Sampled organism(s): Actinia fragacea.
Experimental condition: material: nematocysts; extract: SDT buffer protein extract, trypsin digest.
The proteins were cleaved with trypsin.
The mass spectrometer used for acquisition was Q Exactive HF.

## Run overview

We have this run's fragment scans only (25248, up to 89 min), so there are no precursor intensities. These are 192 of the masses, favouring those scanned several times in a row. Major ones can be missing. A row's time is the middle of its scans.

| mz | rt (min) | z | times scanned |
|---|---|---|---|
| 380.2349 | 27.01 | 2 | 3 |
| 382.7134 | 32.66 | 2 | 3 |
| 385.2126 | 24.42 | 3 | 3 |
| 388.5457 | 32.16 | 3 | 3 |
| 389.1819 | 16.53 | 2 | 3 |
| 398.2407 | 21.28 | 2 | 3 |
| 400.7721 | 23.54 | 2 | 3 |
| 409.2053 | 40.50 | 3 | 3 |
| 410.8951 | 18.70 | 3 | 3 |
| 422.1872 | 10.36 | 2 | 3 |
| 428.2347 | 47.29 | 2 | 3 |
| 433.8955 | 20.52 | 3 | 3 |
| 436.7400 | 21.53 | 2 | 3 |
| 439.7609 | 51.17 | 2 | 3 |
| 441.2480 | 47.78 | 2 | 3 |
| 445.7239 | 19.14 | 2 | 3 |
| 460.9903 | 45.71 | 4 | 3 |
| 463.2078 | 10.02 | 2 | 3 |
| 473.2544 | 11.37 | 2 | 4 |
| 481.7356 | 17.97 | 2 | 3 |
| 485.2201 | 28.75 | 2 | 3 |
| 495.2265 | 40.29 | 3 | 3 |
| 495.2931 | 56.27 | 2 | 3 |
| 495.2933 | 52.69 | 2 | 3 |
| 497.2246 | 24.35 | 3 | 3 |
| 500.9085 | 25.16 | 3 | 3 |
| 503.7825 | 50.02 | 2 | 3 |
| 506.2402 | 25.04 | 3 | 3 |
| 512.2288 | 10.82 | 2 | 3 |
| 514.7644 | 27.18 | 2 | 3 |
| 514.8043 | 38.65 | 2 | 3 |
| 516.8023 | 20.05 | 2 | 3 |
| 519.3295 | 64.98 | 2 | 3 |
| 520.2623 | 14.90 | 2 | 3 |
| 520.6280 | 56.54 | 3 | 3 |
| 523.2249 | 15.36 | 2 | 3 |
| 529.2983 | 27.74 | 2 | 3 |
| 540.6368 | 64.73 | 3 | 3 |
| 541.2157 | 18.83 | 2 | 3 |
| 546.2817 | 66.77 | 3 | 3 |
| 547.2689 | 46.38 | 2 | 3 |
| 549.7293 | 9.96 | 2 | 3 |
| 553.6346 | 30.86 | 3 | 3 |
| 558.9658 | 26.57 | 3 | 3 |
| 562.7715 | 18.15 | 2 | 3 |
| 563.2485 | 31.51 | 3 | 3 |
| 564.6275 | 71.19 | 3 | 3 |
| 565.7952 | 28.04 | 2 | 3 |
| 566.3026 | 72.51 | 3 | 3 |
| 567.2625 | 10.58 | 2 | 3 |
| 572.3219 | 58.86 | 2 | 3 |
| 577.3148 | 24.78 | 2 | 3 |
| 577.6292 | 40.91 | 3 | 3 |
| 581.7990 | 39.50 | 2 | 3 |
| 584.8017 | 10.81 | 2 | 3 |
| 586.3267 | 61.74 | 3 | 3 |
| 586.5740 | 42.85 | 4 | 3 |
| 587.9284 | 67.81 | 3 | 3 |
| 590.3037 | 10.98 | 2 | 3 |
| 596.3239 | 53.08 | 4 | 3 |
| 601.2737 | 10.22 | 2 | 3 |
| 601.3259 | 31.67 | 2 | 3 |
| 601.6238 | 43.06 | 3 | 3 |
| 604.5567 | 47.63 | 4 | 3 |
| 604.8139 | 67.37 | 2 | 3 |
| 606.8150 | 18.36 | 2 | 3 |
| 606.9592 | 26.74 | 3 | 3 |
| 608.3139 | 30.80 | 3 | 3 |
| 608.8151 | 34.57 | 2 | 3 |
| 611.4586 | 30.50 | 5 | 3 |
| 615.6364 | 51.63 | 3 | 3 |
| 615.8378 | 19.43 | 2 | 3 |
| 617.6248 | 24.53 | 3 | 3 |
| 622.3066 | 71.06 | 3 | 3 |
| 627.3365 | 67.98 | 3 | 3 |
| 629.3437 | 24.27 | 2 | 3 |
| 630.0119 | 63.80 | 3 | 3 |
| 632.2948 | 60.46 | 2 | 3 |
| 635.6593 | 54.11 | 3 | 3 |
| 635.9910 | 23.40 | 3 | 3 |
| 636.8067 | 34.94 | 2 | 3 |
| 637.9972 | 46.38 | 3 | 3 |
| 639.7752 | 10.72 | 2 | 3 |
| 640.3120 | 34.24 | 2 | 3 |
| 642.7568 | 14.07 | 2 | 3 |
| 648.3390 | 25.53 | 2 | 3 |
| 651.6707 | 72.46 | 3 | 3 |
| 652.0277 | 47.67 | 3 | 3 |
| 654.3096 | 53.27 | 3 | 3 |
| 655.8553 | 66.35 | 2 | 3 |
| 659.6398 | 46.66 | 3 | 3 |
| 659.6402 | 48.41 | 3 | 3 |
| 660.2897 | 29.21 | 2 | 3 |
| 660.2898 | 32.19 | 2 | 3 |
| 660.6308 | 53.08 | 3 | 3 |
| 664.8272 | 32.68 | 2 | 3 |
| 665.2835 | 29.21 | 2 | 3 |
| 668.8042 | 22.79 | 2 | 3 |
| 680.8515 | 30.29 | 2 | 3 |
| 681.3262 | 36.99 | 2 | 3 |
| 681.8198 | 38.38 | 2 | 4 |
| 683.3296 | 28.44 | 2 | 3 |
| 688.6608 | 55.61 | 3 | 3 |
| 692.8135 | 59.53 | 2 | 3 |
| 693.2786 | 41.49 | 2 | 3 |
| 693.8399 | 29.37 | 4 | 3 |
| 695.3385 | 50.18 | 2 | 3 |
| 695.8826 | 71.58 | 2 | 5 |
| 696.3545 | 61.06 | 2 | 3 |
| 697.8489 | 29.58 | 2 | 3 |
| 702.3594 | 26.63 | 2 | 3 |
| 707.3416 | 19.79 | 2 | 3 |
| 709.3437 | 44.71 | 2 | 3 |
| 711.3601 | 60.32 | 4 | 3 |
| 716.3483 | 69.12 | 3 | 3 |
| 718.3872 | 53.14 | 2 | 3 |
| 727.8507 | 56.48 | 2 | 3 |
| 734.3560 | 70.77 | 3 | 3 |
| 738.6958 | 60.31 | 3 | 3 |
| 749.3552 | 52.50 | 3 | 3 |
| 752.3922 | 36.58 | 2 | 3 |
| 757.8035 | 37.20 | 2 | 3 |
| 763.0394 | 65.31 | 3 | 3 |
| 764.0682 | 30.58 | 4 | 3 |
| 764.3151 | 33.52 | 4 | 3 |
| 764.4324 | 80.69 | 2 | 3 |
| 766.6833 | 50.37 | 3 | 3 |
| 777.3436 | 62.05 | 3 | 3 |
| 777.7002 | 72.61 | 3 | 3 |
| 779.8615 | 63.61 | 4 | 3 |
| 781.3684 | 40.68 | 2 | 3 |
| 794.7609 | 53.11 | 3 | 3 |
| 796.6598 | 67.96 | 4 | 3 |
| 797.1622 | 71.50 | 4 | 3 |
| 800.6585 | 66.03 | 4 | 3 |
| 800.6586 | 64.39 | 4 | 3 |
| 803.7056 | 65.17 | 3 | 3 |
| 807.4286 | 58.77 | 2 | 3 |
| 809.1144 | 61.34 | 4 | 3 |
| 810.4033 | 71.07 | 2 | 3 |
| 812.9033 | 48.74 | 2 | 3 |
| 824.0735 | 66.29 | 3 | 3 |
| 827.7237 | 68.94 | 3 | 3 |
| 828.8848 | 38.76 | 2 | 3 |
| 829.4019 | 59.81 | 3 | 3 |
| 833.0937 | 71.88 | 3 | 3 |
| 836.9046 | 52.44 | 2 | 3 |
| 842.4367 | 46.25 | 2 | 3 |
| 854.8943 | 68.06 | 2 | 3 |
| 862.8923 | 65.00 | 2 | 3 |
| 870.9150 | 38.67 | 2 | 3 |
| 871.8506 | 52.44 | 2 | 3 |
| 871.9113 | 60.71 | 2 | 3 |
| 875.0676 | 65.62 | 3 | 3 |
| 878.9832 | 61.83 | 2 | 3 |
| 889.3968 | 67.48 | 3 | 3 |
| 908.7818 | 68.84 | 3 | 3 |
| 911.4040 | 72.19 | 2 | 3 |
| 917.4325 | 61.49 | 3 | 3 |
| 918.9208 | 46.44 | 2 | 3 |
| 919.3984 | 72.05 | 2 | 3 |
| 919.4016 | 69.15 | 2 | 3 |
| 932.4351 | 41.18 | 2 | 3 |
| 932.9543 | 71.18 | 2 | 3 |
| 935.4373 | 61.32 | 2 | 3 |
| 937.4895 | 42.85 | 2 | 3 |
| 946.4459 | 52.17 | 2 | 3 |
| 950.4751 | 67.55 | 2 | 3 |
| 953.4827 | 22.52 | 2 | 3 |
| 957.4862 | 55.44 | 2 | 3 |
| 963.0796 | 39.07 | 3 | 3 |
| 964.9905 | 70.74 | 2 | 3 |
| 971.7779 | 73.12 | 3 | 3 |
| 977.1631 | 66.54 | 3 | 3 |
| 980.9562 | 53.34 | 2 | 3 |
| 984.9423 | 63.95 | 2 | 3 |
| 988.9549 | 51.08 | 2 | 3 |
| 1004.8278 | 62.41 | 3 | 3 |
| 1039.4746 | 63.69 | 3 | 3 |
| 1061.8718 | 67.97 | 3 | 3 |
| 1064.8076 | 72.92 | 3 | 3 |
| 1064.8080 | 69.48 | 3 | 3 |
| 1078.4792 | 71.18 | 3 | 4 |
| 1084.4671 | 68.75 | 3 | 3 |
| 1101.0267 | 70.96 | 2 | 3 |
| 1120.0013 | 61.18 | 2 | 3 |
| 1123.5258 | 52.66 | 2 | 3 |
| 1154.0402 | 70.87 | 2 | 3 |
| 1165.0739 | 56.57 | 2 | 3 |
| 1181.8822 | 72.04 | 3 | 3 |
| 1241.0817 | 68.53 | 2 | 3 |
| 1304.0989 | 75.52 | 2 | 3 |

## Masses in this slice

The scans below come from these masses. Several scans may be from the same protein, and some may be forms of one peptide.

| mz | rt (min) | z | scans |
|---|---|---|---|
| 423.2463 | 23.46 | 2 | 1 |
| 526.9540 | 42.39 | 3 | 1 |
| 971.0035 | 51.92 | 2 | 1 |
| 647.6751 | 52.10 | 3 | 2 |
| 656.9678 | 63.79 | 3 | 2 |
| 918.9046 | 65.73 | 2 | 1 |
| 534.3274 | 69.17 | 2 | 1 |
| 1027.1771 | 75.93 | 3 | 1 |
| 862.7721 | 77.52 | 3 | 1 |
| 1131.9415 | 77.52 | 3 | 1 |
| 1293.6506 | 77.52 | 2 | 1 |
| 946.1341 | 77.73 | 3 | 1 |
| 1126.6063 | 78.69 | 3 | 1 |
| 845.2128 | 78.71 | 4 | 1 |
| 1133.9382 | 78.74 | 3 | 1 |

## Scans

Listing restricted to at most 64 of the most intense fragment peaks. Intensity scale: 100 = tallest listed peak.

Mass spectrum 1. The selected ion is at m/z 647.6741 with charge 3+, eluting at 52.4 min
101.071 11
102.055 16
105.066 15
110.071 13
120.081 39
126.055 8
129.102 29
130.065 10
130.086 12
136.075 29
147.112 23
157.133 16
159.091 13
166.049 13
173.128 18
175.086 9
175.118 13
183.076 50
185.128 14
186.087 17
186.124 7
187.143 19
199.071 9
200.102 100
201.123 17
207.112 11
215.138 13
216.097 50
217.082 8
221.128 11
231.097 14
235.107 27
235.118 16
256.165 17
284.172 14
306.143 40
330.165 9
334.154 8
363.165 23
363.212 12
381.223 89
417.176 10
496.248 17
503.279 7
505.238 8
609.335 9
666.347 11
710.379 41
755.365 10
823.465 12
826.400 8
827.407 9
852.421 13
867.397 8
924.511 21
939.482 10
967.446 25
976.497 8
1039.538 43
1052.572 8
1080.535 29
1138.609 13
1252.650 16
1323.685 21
Shortlist: {"AQYAAIANVDTITIDPHK": 0.99}
From: Uncharacterized protein LOC116287357 (LOC116287357, A0A6P8H0D8, Actinia tenebrosa)
Assigned peaks: 101.071 is immonium Q | 110.071 is immonium H | 129.102 is y1-H2O | 130.086 is y1-NH3 | 136.075 is immonium Y | 147.112 is y1 | 157.133 is int AI-CO | 183.076 is b2-NH3 | 185.128 is int AI | 186.087 is int AN | 187.143 is int TI-CO | 199.071 is int DT-H2O | 200.102 is b2 | 207.112 is int YA-CO | 215.138 is int TI | 217.082 is int DT | 235.107 is int YA | 235.118 is int PH | 256.165 is int AAI | 284.172 is y2 | 306.143 is int YAA | 330.165 is int DTI | 363.165 is b3 | 363.212 is y3-H2O | 381.223 is y3 | 417.176 is b4-NH3 | 496.248 is y4 | 505.238 is b5 | 609.335 is y5 | 710.379 is y6 | 823.465 is y7 | 924.511 is y8 | 1039.538 is y9 | 1138.609 is y10 | 1252.650 is y11 | 1323.685 is y12

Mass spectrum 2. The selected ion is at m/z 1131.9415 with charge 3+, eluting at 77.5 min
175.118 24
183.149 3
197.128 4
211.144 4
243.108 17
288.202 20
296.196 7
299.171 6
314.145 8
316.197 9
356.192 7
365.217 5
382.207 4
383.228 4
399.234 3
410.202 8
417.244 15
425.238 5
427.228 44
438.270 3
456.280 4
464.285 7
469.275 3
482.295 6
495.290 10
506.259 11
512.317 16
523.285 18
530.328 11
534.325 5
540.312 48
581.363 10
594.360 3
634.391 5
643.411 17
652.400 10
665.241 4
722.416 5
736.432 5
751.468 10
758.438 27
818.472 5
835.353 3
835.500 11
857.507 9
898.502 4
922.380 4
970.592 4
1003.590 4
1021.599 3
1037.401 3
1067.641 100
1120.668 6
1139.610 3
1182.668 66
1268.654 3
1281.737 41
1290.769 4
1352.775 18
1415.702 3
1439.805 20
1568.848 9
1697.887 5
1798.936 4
Shortlist: {"LANQIPVVSVVAVM[Oxidation]GTTEESAVDPLVDILEIR": 0.99}
From: Uncharacterized protein LOC116287357 (LOC116287357, A0A6P8H0D8, Actinia tenebrosa)
Assigned peaks: 175.118 is y1 | 183.149 is int IP-CO | 197.128 is int PV | 211.144 is int IP | 243.108 is int NQ | 288.202 is y2 | 296.196 is int PVV | 299.171 is b3 | 314.145 is int ANQ | 356.192 is int NQI | 383.228 is int PVVS | 399.234 is y3-H2O | 410.202 is b4-NH3 | 417.244 is y3 | 425.238 is int VDPL | 427.228 is b4 | 438.270 is int QIPV | 482.295 is int PVVSV | 512.317 is y4-H2O | 523.285 is b5-NH3 | 530.328 is y4 | 534.325 is y9++ | 540.312 is b5 | 581.363 is int PVVSVV | 643.411 is y5 | 736.432 is b7 | 758.438 is y6 | 818.472 is b8-NH3 | 835.500 is b8 | 857.507 is y7 | 970.592 is y8 | 1003.590 is b10-H2O | 1021.599 is b10 | 1067.641 is y9 | 1120.668 is b11 | 1182.668 is y10 | 1281.737 is y11 | 1290.769 is b13 | 1352.775 is y12 | 1439.805 is y13 | 1568.848 is y14 | 1697.887 is y15 | 1798.936 is y16

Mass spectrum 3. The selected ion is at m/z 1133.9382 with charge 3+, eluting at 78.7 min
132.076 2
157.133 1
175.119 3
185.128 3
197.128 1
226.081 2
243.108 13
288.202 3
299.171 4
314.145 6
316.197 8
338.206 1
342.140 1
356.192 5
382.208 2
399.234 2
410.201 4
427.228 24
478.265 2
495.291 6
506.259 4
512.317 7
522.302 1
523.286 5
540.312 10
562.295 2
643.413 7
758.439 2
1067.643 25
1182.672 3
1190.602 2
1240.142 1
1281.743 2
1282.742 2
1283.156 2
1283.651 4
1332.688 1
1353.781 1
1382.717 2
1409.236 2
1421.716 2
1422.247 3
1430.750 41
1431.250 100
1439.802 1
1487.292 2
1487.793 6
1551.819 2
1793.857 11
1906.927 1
Shortlist: {"LANQIPVVSVVAVMGTTEESAVDPLVDILEIR with a sodium ion in place of a proton (+21.982 Da); the site is not settled": 0.40, "something else": 0.60}
From: Uncharacterized protein LOC116287357 (LOC116287357, A0A6P8H0D8, Actinia tenebrosa), if the peptide is right
Assigned peaks: 157.133 is a2 | 175.119 is y1 | 185.128 is b2 | 197.128 is int PV | 243.108 is int NQ | 288.202 is y2 | 299.171 is b3 | 314.145 is int ANQ | 356.192 is int NQI | 399.234 is y3-H2O | 410.201 is b4-NH3 | 427.228 is b4 | 512.317 is y4-H2O | 522.302 is b5-H2O | 523.286 is b5-NH3 | 540.312 is b5 | 643.413 is y5 | 758.439 is y6 | 1067.643 is y9 | 1182.672 is y10 | 1281.743 is y11 | 1282.742 is y11 M+1 | 1283.156 is y24++ | 1283.651 is y24++ M+1 | 1332.688 is y25++ | 1422.247 is y27-NH3++ | 1430.750 is y27++ | 1431.250 is y27++ M+1 | 1439.802 is y13 | 1487.292 is y28++ | 1487.793 is y28++ M+1 | 1551.819 is y14-NH3

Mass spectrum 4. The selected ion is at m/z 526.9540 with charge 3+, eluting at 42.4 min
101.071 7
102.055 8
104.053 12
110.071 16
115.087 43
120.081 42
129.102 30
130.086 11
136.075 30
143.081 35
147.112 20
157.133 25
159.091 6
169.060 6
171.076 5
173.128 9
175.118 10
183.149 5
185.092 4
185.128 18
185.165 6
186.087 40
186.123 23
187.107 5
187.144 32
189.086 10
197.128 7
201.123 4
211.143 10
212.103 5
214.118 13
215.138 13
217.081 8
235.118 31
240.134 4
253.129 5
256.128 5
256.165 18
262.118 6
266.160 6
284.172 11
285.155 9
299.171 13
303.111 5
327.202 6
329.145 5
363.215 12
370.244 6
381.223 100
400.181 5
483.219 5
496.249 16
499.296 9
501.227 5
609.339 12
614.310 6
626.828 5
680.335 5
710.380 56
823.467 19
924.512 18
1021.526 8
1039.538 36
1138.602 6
Against scan 1, this peptide measures about 362.16 Da lighter. The peaks in common include scan 1's y3, y4, y5, y6, y7, y8, y9 and y10. Shifted by that mass: that scan's b5 to 143.081 (b2 here).
Shortlist: {"AAIANVDTITIDPHK": 0.99}
From: Uncharacterized protein LOC116287357 (LOC116287357, A0A6P8H0D8, Actinia tenebrosa)
Assigned peaks: 110.071 is immonium H | 115.087 is a2 | 129.102 is y1-H2O | 130.086 is y1-NH3 | 143.081 is b2 | 147.112 is y1 | 157.133 is int AI-CO | 185.128 is int AI | 186.087 is int AN | 186.123 is int NV-CO | 187.144 is int TI-CO | 189.086 is int DT-CO | 197.128 is int TI-H2O | 214.118 is int NV | 215.138 is int TI | 217.081 is int DT | 235.118 is int PH | 256.165 is b3 | 266.160 is y2-H2O | 284.172 is y2 | 285.155 is int ANV | 299.171 is int IAN | 327.202 is b4 | 329.145 is int NVD | 363.215 is y3-H2O | 381.223 is y3 | 400.181 is int ANVD | 496.249 is y4 | 609.339 is y5 | 626.828 is y11++ | 710.380 is y6 | 823.467 is y7 | 924.512 is y8 | 1021.526 is y9-H2O | 1039.538 is y9 | 1138.602 is y10

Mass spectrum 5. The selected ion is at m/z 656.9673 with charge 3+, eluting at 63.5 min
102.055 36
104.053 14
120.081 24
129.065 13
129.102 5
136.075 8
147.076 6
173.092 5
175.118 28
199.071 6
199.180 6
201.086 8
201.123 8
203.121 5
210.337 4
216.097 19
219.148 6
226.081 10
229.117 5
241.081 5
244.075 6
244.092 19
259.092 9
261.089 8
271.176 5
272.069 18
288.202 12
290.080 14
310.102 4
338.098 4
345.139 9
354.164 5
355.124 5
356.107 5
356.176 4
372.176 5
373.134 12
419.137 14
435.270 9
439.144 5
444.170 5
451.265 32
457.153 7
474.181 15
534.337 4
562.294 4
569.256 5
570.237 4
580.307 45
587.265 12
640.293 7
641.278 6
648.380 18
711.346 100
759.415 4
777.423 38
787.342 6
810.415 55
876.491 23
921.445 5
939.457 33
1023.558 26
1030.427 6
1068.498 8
Shortlist: {"TNEELAENEEVMEYLR": 0.99}
From: Uncharacterized protein LOC116287357 (LOC116287357, A0A6P8H0D8, Actinia tenebrosa)
Assigned peaks: 102.055 is immonium E | 104.053 is immonium M | 136.075 is immonium Y | 173.092 is int AE-CO | 175.118 is y1 | 199.071 is b2-NH3 | 201.086 is int AE | 201.123 is int EV-CO | 216.097 is b2 | 226.081 is int NE-H2O | 229.117 is int EV | 241.081 is int EE-H2O | 244.092 is int NE | 259.092 is int EE | 261.089 is int ME | 271.176 is y2-NH3 | 288.202 is y2 | 345.139 is b3 | 354.164 is int EEL-H2O | 355.124 is int NEE-H2O | 356.176 is y5++ | 372.176 is int EEL | 373.134 is int NEE | 444.170 is int AENE | 451.265 is y3 | 457.153 is b4-NH3 | 474.181 is b4 | 562.294 is y4-H2O | 569.256 is b5-H2O | 570.237 is b5-NH3 | 580.307 is y4 | 587.265 is b5 | 640.293 is b6-H2O | 641.278 is b6-NH3 | 711.346 is y5 | 787.342 is b7 | 810.415 is y6 | 921.445 is y7-H2O | 939.457 is y7 | 1030.427 is b9 | 1068.498 is y8

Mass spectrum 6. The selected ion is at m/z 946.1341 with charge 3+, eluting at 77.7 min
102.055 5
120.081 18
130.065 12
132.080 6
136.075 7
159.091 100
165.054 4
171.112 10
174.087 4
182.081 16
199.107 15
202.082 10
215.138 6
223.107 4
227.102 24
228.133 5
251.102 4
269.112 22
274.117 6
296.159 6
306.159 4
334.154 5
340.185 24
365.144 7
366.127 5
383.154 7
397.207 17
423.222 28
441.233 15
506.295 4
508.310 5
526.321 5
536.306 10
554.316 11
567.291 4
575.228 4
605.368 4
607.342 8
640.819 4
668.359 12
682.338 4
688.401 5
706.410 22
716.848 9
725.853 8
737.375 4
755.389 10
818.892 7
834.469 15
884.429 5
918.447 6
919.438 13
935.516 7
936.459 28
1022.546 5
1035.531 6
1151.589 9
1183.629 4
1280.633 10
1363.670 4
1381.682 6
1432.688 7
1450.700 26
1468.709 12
Shortlist: {"TPPTPLVQTSEETSWFVPELTLNSY": 0.99}
From: Uncharacterized protein LOC116287357 (LOC116287357, A0A6P8H0D8, Actinia tenebrosa)
Assigned peaks: 102.055 is immonium E | 120.081 is immonium F | 136.075 is immonium Y | 159.091 is immonium W | 171.112 is a2 | 174.087 is int NS-CO | 182.081 is y1 | 199.107 is b2 | 202.082 is int NS | 215.138 is int LT | 227.102 is int PE | 228.133 is int VQ | 251.102 is y2-H2O | 269.112 is y2 | 274.117 is int SW | 296.159 is b3 | 306.159 is int WF-CO | 334.154 is int WF | 340.185 is int PEL | 365.144 is y3-H2O | 366.127 is y3-NH3 | 383.154 is y3 | 397.207 is b4 | 441.233 is int PELT | 506.295 is int PPTPL | 508.310 is int PTPLV | 554.316 is int PELTL | 607.342 is b6 | 668.359 is int PELTLN | 688.401 is b7-H2O | 706.410 is b7 | 834.469 is b8 | 918.447 is y8-H2O | 919.438 is y8-NH3 | 935.516 is b9 | 936.459 is y8 | 1022.546 is b10 | 1035.531 is y9 | 1151.589 is b11 | 1280.633 is b12 | 1363.670 is b13-H2O | 1381.682 is b13 | 1450.700 is b14-H2O | 1468.709 is b14

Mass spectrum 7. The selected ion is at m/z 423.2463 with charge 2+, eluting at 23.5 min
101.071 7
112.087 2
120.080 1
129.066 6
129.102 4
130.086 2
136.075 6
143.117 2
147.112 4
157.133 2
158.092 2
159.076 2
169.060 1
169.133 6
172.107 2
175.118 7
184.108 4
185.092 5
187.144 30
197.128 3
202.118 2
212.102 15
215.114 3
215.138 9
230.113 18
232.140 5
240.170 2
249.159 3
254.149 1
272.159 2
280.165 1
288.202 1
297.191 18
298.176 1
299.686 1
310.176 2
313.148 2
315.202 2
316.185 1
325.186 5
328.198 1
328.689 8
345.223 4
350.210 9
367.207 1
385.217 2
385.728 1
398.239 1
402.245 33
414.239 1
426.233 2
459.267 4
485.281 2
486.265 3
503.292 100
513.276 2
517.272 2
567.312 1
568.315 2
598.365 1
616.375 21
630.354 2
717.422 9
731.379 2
Shortlist: {"GATITGIGR": 0.99}
From: Uncharacterized protein LOC116287357 (LOC116287357, A0A6P8H0D8, Actinia tenebrosa)
Assigned peaks: 101.071 is a2 | 112.087 is immonium R-NH3 | 129.066 is b2 | 158.092 is y1-NH3 | 159.076 is int TG | 175.118 is y1 | 187.144 is int TI-CO | 197.128 is int TI-H2O | 202.118 is a3 | 212.102 is b3-H2O | 215.114 is y2-NH3 | 215.138 is int TI | 230.113 is b3 | 232.140 is y2 | 254.149 is int ITG-H2O | 272.159 is int ITG | 298.176 is int TIT-H2O | 299.686 is y6-H2O++ | 316.185 is int TIT | 325.186 is b4-H2O | 328.198 is y3-NH3 | 345.223 is y3 | 350.210 is y7-H2O++ | 385.217 is y4-NH3 | 385.728 is y8-H2O++ | 402.245 is y4 | 414.239 is parent-H2O++ | 426.233 is b5-H2O | 485.281 is y5-H2O | 486.265 is y5-NH3 | 503.292 is y5 | 598.365 is y6-H2O | 616.375 is y6 | 717.422 is y7

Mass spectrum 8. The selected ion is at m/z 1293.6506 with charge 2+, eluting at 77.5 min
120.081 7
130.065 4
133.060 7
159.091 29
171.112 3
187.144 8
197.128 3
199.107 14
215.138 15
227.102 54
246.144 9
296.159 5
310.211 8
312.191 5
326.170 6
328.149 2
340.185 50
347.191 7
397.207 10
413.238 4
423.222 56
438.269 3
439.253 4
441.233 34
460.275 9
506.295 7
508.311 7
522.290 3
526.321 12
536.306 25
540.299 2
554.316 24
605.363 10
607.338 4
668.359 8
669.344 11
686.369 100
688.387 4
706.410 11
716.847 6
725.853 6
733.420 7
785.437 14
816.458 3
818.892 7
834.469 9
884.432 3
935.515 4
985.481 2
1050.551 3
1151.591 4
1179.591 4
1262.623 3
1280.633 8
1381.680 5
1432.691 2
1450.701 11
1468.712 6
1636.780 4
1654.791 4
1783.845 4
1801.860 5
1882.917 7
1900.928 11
Against scan 6, the neutral mass is about 250.09 Da lighter. Shared peaks include scan 6's b6, b7, b8, b9, b11, b12, b13 and b14. Moved by the same mass: that scan's y3 to 133.060 (y1 here), y8 to 686.369 (y6 here), y9 to 785.437 (y7 here).
Shortlist: {"TPPTPLVQTSEETSWFVPELTLN": 0.99}
From: Uncharacterized protein LOC116287357 (LOC116287357, A0A6P8H0D8, Actinia tenebrosa)
Assigned peaks: 120.081 is immonium F | 133.060 is y1 | 159.091 is immonium W | 171.112 is a2 | 187.144 is int LT-CO | 197.128 is int VP | 199.107 is b2 | 215.138 is int LT | 227.102 is int PE | 246.144 is y2 | 296.159 is b3 | 310.211 is int PLV | 312.191 is int TPL | 326.170 is int VPE | 340.185 is int PEL | 347.191 is y3 | 397.207 is b4 | 438.269 is int PLVQ | 439.253 is int VPEL | 441.233 is int PELT | 460.275 is y4 | 506.295 is int PPTPL | 508.311 is int PTPLV | 554.316 is int PELTL | 605.363 is int PPTPLV | 607.338 is b6 | 668.359 is y6-H2O | 669.344 is y6-NH3 | 686.369 is y6 | 706.410 is b7 | 785.437 is y7 | 816.458 is b8-H2O | 834.469 is b8 | 935.515 is b9 | 1151.591 is b11 | 1262.623 is b12-H2O | 1280.633 is b12 | 1381.680 is b13 | 1450.701 is b14-H2O | 1468.712 is b14 | 1636.780 is b15-H2O | 1654.791 is b15 | 1783.845 is b16-H2O | 1801.860 is b16 | 1882.917 is b17-H2O | 1900.928 is b17

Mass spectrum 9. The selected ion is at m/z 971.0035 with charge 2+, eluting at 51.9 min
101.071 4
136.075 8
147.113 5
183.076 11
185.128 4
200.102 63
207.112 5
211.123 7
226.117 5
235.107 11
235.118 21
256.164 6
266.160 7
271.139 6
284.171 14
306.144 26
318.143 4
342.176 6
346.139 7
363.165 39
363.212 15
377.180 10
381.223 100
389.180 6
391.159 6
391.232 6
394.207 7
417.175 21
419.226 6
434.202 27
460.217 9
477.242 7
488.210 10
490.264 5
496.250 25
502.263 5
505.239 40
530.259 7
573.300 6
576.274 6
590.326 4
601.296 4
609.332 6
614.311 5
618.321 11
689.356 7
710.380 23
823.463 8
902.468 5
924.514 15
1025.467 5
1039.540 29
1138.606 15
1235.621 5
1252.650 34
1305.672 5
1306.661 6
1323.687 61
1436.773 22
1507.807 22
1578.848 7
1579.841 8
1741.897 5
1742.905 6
Same neutral mass as scan 1, in a different charge state and at about the same time. The peaks in common include that scan's y5, y6, y7, y8, y9, y10, y11 and y12.
Shortlist: {"AQYAAIANVDTITIDPHK": 0.99}
From: Uncharacterized protein LOC116287357 (LOC116287357, A0A6P8H0D8, Actinia tenebrosa)
Assigned peaks: 101.071 is immonium Q | 136.075 is immonium Y | 147.113 is y1 | 183.076 is b2-NH3 | 185.128 is int AI | 200.102 is b2 | 207.112 is int YA-CO | 235.107 is int YA | 235.118 is int PH | 256.164 is int AAI | 266.160 is y2-H2O | 284.171 is y2 | 306.144 is int YAA | 346.139 is b3-NH3 | 363.165 is b3 | 363.212 is y3-H2O | 381.223 is y3 | 417.175 is b4-NH3 | 419.226 is int YAAI | 434.202 is b4 | 477.242 is a5 | 488.210 is b5-NH3 | 496.250 is y4 | 505.239 is b5 | 590.326 is a6 | 601.296 is b6-NH3 | 609.332 is y5 | 618.321 is b6 | 689.356 is b7 | 710.380 is y6 | 823.463 is y7 | 902.468 is b9 | 924.514 is y8 | 1039.540 is y9 | 1138.606 is y10 | 1235.621 is y11-NH3 | 1252.650 is y11 | 1305.672 is y12-H2O | 1306.661 is y12-NH3 | 1323.687 is y12 | 1436.773 is y13 | 1507.807 is y14 | 1578.848 is y15 | 1579.841 is y15 M+1 | 1741.897 is y16 | 1742.905 is y16 M+1

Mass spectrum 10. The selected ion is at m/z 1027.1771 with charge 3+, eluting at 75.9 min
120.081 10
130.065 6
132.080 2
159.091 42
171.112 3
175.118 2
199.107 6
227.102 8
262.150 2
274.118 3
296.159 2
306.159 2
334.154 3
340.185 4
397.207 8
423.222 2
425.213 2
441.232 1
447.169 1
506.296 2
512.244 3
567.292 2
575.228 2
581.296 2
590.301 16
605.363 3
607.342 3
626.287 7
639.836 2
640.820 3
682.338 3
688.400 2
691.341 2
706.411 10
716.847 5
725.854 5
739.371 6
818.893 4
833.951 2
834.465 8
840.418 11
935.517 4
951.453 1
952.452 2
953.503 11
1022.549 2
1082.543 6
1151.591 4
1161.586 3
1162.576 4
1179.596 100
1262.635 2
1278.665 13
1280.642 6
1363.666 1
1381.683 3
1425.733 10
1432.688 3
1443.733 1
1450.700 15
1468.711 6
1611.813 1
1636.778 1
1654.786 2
Compared with scan 6, the neutral mass is about 243.13 Da heavier. Shared peaks include that scan's b7, b8, b9, b10, b11, b12, b13 and b14. Moved by the same mass: scan 6's y1 to 425.213 (y3 here), y2 to 512.244 (y4 here), y3 to 626.287 (y5 here), y8 to 1179.596 (y10 here), y9 to 1278.665 (y11 here).
Shortlist: {"TPPTPLVQTSEETSWFVPELTLNSYSR": 0.98}
From: Uncharacterized protein LOC116287357 (LOC116287357, A0A6P8H0D8, Actinia tenebrosa)
Assigned peaks: 120.081 is immonium F | 159.091 is immonium W | 171.112 is a2 | 175.118 is y1 | 199.107 is b2 | 227.102 is int PE | 262.150 is y2 | 274.118 is int SW | 296.159 is b3 | 306.159 is int WF-CO | 334.154 is int WF | 340.185 is int PEL | 397.207 is b4 | 425.213 is y3 | 441.232 is int PELT | 447.169 is int TSEE | 506.296 is int PPTPL | 512.244 is y4 | 581.296 is y10-H2O++ | 590.301 is y10++ | 605.363 is int PPTPLV | 607.342 is b6 | 626.287 is y5 | 639.836 is y11++ | 688.400 is b7-H2O | 706.411 is b7 | 739.371 is y6 | 834.465 is b8 | 840.418 is y7 | 935.517 is b9 | 953.503 is y8 | 1022.549 is b10 | 1082.543 is y9 | 1151.591 is b11 | 1161.586 is y10-H2O | 1162.576 is y10-NH3 | 1179.596 is y10 | 1278.665 is y11 | 1280.642 is b12 | 1363.666 is b13-H2O | 1381.683 is b13 | 1425.733 is y12 | 1432.688 is y25-NH3++ | 1450.700 is b14-H2O | 1468.711 is b14 | 1611.813 is y13 | 1636.778 is b15-H2O | 1654.786 is b15

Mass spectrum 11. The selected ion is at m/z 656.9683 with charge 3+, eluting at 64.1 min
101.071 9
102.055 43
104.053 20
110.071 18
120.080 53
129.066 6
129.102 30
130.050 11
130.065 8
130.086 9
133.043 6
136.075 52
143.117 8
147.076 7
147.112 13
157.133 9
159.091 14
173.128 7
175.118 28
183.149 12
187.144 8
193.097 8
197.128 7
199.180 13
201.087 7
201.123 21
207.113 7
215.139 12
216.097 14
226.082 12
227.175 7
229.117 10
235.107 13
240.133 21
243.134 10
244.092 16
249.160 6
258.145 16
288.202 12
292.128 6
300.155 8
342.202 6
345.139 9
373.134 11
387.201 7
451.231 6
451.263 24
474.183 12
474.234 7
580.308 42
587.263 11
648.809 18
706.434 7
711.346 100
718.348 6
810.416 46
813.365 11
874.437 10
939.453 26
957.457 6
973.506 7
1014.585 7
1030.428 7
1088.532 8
The same precursor as scan 5. Recurring here: scan 5's b9, y1, y2, y3, y4, y5, y6 and y7.
Shortlist: {"TNEELAENEEVMEYLR": 0.99}
From: Uncharacterized protein LOC116287357 (LOC116287357, A0A6P8H0D8, Actinia tenebrosa)
Assigned peaks: 102.055 is immonium E | 104.053 is immonium M | 136.075 is immonium Y | 175.118 is y1 | 201.087 is int AE | 201.123 is int EV-CO | 215.139 is int EL-CO | 216.097 is b2 | 226.082 is int NE-H2O | 229.117 is int EV | 243.134 is int EL | 244.092 is int NE | 288.202 is y2 | 345.139 is b3 | 373.134 is int NEE | 451.263 is y3 | 474.183 is b4 | 580.308 is y4 | 587.263 is b5 | 711.346 is y5 | 810.416 is y6 | 939.453 is y7 | 1030.428 is b9

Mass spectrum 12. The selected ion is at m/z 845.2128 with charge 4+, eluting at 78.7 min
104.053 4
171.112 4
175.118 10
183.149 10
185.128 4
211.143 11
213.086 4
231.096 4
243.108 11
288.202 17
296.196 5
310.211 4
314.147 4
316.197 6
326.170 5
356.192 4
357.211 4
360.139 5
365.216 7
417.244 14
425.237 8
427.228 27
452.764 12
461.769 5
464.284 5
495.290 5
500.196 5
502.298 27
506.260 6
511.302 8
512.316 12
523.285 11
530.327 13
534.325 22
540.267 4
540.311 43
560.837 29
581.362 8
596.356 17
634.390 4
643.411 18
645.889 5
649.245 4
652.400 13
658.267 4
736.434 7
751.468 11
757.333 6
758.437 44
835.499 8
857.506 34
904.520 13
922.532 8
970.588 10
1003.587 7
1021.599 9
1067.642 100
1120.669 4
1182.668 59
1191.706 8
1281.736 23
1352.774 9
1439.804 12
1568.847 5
Relative to scan 2, this peptide measures about 15.98 Da lighter. Recurring here: that scan's y8, y9, y9++, y10, y11, y12, y13 and y14.
Shortlist: {"LANQIPVVSVVAVMGTTEESAVDPLVDILEIR": 0.99}
From: Uncharacterized protein LOC116287357 (LOC116287357, A0A6P8H0D8, Actinia tenebrosa)
Assigned peaks: 104.053 is immonium M | 171.112 is int VA | 175.118 is y1 | 183.149 is int IP-CO | 185.128 is b2 | 211.143 is int IP | 213.086 is int DP | 231.096 is int TE | 243.108 is int NQ | 288.202 is y2 | 296.196 is int PVV | 310.211 is int IPV | 314.147 is int ANQ | 326.170 is int DPL | 356.192 is int NQI | 357.211 is int SVVA | 360.139 is int TEE | 417.244 is y3 | 425.237 is int VDPL | 427.228 is b4 | 512.316 is y4-H2O | 523.285 is b5-NH3 | 530.327 is y4 | 534.325 is y9++ | 540.311 is b5 | 581.362 is int PVVSVV | 643.411 is y5 | 736.434 is b7 | 758.437 is y6 | 835.499 is b8 | 857.506 is y7 | 904.520 is b9-H2O | 922.532 is b9 | 970.588 is y8 | 1003.587 is b10-H2O | 1021.599 is b10 | 1067.642 is y9 | 1120.669 is b11 | 1182.668 is y10 | 1191.706 is b12 | 1281.736 is y11 | 1352.774 is y12 | 1439.804 is y13 | 1568.847 is y14

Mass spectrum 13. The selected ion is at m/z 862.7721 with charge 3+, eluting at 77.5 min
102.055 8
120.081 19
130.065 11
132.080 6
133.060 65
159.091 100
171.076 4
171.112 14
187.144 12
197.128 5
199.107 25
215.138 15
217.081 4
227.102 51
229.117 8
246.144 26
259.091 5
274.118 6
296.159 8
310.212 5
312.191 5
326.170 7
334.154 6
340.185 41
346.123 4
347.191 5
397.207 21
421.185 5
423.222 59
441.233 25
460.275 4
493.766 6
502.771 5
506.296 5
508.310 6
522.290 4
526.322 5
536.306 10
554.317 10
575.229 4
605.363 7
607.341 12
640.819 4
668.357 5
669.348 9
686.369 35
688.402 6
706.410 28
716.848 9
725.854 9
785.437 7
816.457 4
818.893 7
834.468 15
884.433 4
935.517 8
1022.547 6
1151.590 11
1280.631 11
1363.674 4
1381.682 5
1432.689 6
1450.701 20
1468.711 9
Same neutral mass as scan 8, in a different charge state and at about the same time. Shared peaks include scan 8's b13, b14, y1, y2, y3, y4, y6 and y7.
Shortlist: {"TPPTPLVQTSEETSWFVPELTLN": 0.99}
From: Uncharacterized protein LOC116287357 (LOC116287357, A0A6P8H0D8, Actinia tenebrosa)
Assigned peaks: 102.055 is immonium E | 120.081 is immonium F | 133.060 is y1 | 159.091 is immonium W | 171.112 is a2 | 187.144 is int LT-CO | 197.128 is int VP | 199.107 is b2 | 215.138 is int LT | 217.081 is int SE | 227.102 is int PE | 229.117 is y2-NH3 | 246.144 is y2 | 259.091 is int EE | 274.118 is int SW | 296.159 is b3 | 310.212 is int PLV | 312.191 is int TPL | 326.170 is int VPE | 334.154 is int WF | 340.185 is int PEL | 346.123 is int SEE | 347.191 is y3 | 397.207 is b4 | 421.185 is int SWF | 441.233 is int PELT | 460.275 is y4 | 506.296 is int PPTPL | 508.310 is int PTPLV | 554.317 is int PELTL | 605.363 is int PPTPLV | 607.341 is b6 | 668.357 is y6-H2O | 669.348 is y6-NH3 | 686.369 is y6 | 688.402 is b7-H2O | 706.410 is b7 | 785.437 is y7 | 816.457 is b8-H2O | 834.468 is b8 | 935.517 is b9 | 1022.547 is b10 | 1151.590 is b11 | 1280.631 is b12 | 1363.674 is b13-H2O | 1381.682 is b13 | 1450.701 is b14-H2O | 1468.711 is b14

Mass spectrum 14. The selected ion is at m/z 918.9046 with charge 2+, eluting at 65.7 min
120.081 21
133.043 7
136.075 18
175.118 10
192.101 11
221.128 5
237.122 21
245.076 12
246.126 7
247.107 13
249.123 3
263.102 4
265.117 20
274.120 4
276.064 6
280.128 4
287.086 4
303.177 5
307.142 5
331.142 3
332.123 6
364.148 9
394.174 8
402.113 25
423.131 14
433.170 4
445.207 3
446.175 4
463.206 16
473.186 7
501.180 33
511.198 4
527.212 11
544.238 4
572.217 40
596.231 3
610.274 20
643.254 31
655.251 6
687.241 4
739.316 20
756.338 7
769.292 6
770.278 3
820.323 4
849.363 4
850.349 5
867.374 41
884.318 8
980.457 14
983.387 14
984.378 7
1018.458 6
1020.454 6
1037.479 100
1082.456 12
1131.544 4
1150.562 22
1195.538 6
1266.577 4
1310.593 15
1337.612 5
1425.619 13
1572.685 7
Shortlist: {"YTFDC[Carbamidomethyl]IGIQEFC[Carbamidomethyl]QR": 0.99}
From: Uncharacterized protein LOC116287357 (LOC116287357, A0A6P8H0D8, Actinia tenebrosa)
Assigned peaks: 120.081 is immonium F | 133.043 is immonium C(cam) | 136.075 is immonium Y | 175.118 is y1 | 221.128 is int TF-CO | 237.122 is a2 | 246.126 is int C[Carbamidomethyl]I-CO | 247.107 is b2-H2O | 249.123 is int TF | 263.102 is int FD | 265.117 is b2 | 274.120 is int C[Carbamidomethyl]I | 276.064 is int DC[Carbamidomethyl] | 303.177 is y2 | 331.142 is int C[Carbamidomethyl]IG | 364.148 is int TFD | 394.174 is b3-H2O | 423.131 is int FDC[Carbamidomethyl] | 446.175 is y3-NH3 | 463.206 is y3 | 527.212 is b4 | 610.274 is y4 | 687.241 is b5 | 739.316 is y5 | 849.363 is y6-H2O | 850.349 is y6-NH3 | 867.374 is y6 | 980.457 is y7 | 1020.454 is y8-NH3 | 1037.479 is y8 | 1150.562 is y9 | 1310.593 is y10 | 1425.619 is y11 | 1572.685 is y12

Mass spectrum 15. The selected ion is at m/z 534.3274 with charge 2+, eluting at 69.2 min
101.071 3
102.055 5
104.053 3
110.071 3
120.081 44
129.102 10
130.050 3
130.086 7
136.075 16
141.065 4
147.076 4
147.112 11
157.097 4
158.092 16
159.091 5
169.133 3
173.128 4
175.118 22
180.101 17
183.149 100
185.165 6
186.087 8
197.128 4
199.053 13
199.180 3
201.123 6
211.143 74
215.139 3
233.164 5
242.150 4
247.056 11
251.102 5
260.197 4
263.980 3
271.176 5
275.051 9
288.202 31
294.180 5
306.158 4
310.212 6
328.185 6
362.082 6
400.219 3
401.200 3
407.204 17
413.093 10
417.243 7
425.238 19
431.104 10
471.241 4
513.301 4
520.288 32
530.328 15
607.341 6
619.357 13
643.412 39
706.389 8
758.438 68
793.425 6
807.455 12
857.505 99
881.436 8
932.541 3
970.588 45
Relative to scan 12, the neutral mass is about 2310.18 Da lighter. The peaks in common include scan 12's y1, y2, y3, y4, y5, y6, y7 and y8.
Shortlist: {"PLVDILEIR": 0.99}
From: Uncharacterized protein LOC116287357 (LOC116287357, A0A6P8H0D8, Actinia tenebrosa)
Assigned peaks: 102.055 is immonium E | 158.092 is y1-NH3 | 175.118 is y1 | 183.149 is a2 | 211.143 is b2 | 271.176 is y2-NH3 | 288.202 is y2 | 310.212 is b3 | 328.185 is int LVD | 400.219 is y3-NH3 | 417.243 is y3 | 425.238 is b4 | 471.241 is int DILE | 513.301 is y4-NH3 | 530.328 is y4 | 643.412 is y5 | 758.438 is y6 | 857.505 is y7 | 970.588 is y8

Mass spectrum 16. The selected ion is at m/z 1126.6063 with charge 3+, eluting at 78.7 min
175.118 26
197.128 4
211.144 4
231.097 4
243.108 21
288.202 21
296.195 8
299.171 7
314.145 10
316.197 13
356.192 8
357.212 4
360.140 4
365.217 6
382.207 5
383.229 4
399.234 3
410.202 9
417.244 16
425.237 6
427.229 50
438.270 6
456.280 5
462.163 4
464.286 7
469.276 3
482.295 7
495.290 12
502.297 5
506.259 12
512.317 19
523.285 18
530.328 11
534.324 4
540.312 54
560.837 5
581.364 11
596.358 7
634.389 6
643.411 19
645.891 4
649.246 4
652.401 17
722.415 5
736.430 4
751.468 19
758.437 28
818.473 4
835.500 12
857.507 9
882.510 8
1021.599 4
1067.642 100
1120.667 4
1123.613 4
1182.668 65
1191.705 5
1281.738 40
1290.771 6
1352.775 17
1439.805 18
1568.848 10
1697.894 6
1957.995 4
The same neutral mass as scan 12, at another charge and at about the same time. Recurring here: that scan's y7, y9, y9++, y10, y11, y12, y13 and y14.
Shortlist: {"LANQIPVVSVVAVMGTTEESAVDPLVDILEIR": 0.90}
From: Uncharacterized protein LOC116287357 (LOC116287357, A0A6P8H0D8, Actinia tenebrosa)
Assigned peaks: 175.118 is y1 | 197.128 is int PV | 211.144 is int IP | 231.097 is int TE | 243.108 is int NQ | 288.202 is y2 | 296.195 is int PVV | 299.171 is b3 | 314.145 is int ANQ | 356.192 is int NQI | 357.212 is int SVVA | 360.140 is int TEE | 383.229 is int PVVS | 399.234 is y3-H2O | 410.202 is b4-NH3 | 417.244 is y3 | 425.237 is int VDPL | 427.229 is b4 | 438.270 is int QIPV | 482.295 is int PVVSV | 512.317 is y4-H2O | 523.285 is b5-NH3 | 530.328 is y4 | 534.324 is y9++ | 540.312 is b5 | 581.364 is int PVVSVV | 643.411 is y5 | 736.430 is b7 | 758.437 is y6 | 818.473 is b8-NH3 | 835.500 is b8 | 857.507 is y7 | 1021.599 is b10 | 1067.642 is y9 | 1120.667 is b11 | 1182.668 is y10 | 1191.705 is b12 | 1281.738 is y11 | 1290.771 is b13 | 1352.775 is y12 | 1439.805 is y13 | 1568.848 is y14 | 1697.894 is y15

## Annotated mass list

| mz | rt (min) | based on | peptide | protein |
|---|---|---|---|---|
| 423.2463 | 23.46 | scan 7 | GATITGIGR | Uncharacterized protein LOC116287357 (A0A6P8H0D8) |
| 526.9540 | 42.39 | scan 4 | AAIANVDTITIDPHK | Uncharacterized protein LOC116287357 (A0A6P8H0D8) |
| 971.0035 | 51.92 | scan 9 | AQYAAIANVDTITIDPHK | Uncharacterized protein LOC116287357 (A0A6P8H0D8) |
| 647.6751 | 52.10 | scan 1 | AQYAAIANVDTITIDPHK | Uncharacterized protein LOC116287357 (A0A6P8H0D8) |
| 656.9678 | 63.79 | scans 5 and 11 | TNEELAENEEVMEYLR | Uncharacterized protein LOC116287357 (A0A6P8H0D8) |
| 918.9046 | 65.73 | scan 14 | YTFDC[Carbamidomethyl]IGIQEFC[Carbamidomethyl]QR | Uncharacterized protein LOC116287357 (A0A6P8H0D8) |
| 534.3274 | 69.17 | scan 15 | PLVDILEIR | Uncharacterized protein LOC116287357 (A0A6P8H0D8) |
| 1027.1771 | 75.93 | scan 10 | TPPTPLVQTSEETSWFVPELTLNSYSR | Uncharacterized protein LOC116287357 (A0A6P8H0D8) |
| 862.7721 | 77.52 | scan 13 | TPPTPLVQTSEETSWFVPELTLN | Uncharacterized protein LOC116287357 (A0A6P8H0D8) |
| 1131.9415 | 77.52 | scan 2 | LANQIPVVSVVAVM[Oxidation]GTTEESAVDPLVDILEIR | Uncharacterized protein LOC116287357 (A0A6P8H0D8) |
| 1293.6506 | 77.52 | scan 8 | TPPTPLVQTSEETSWFVPELTLN | Uncharacterized protein LOC116287357 (A0A6P8H0D8) |
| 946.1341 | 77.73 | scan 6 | TPPTPLVQTSEETSWFVPELTLNSY | Uncharacterized protein LOC116287357 (A0A6P8H0D8) |
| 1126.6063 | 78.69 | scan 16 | LANQIPVVSVVAVMGTTEESAVDPLVDILEIR | Uncharacterized protein LOC116287357 (A0A6P8H0D8) |
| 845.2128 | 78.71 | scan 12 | LANQIPVVSVVAVMGTTEESAVDPLVDILEIR | Uncharacterized protein LOC116287357 (A0A6P8H0D8) |
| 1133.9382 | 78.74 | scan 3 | LANQIPVVSVVAVMGTTEESAVDPLVDILEIR with a sodium ion in place of a proton (+21.982 Da); the site is not settled (only a guess) | Uncharacterized protein LOC116287357 (A0A6P8H0D8), if the peptide is right |

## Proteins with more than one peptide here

- Scans 1, 2, 4, 5, 6, 7, 8, 9, 10, 11, 12, 13, 14, 15 and 16: 10 peptides of Uncharacterized protein LOC116287357 (LOC116287357, A0A6P8H0D8, Actinia tenebrosa). These scans cover residues 273-286, 308-316, 343-374, 402-446 and 571-586 of its 946 residues. Scan 3 may belong here too.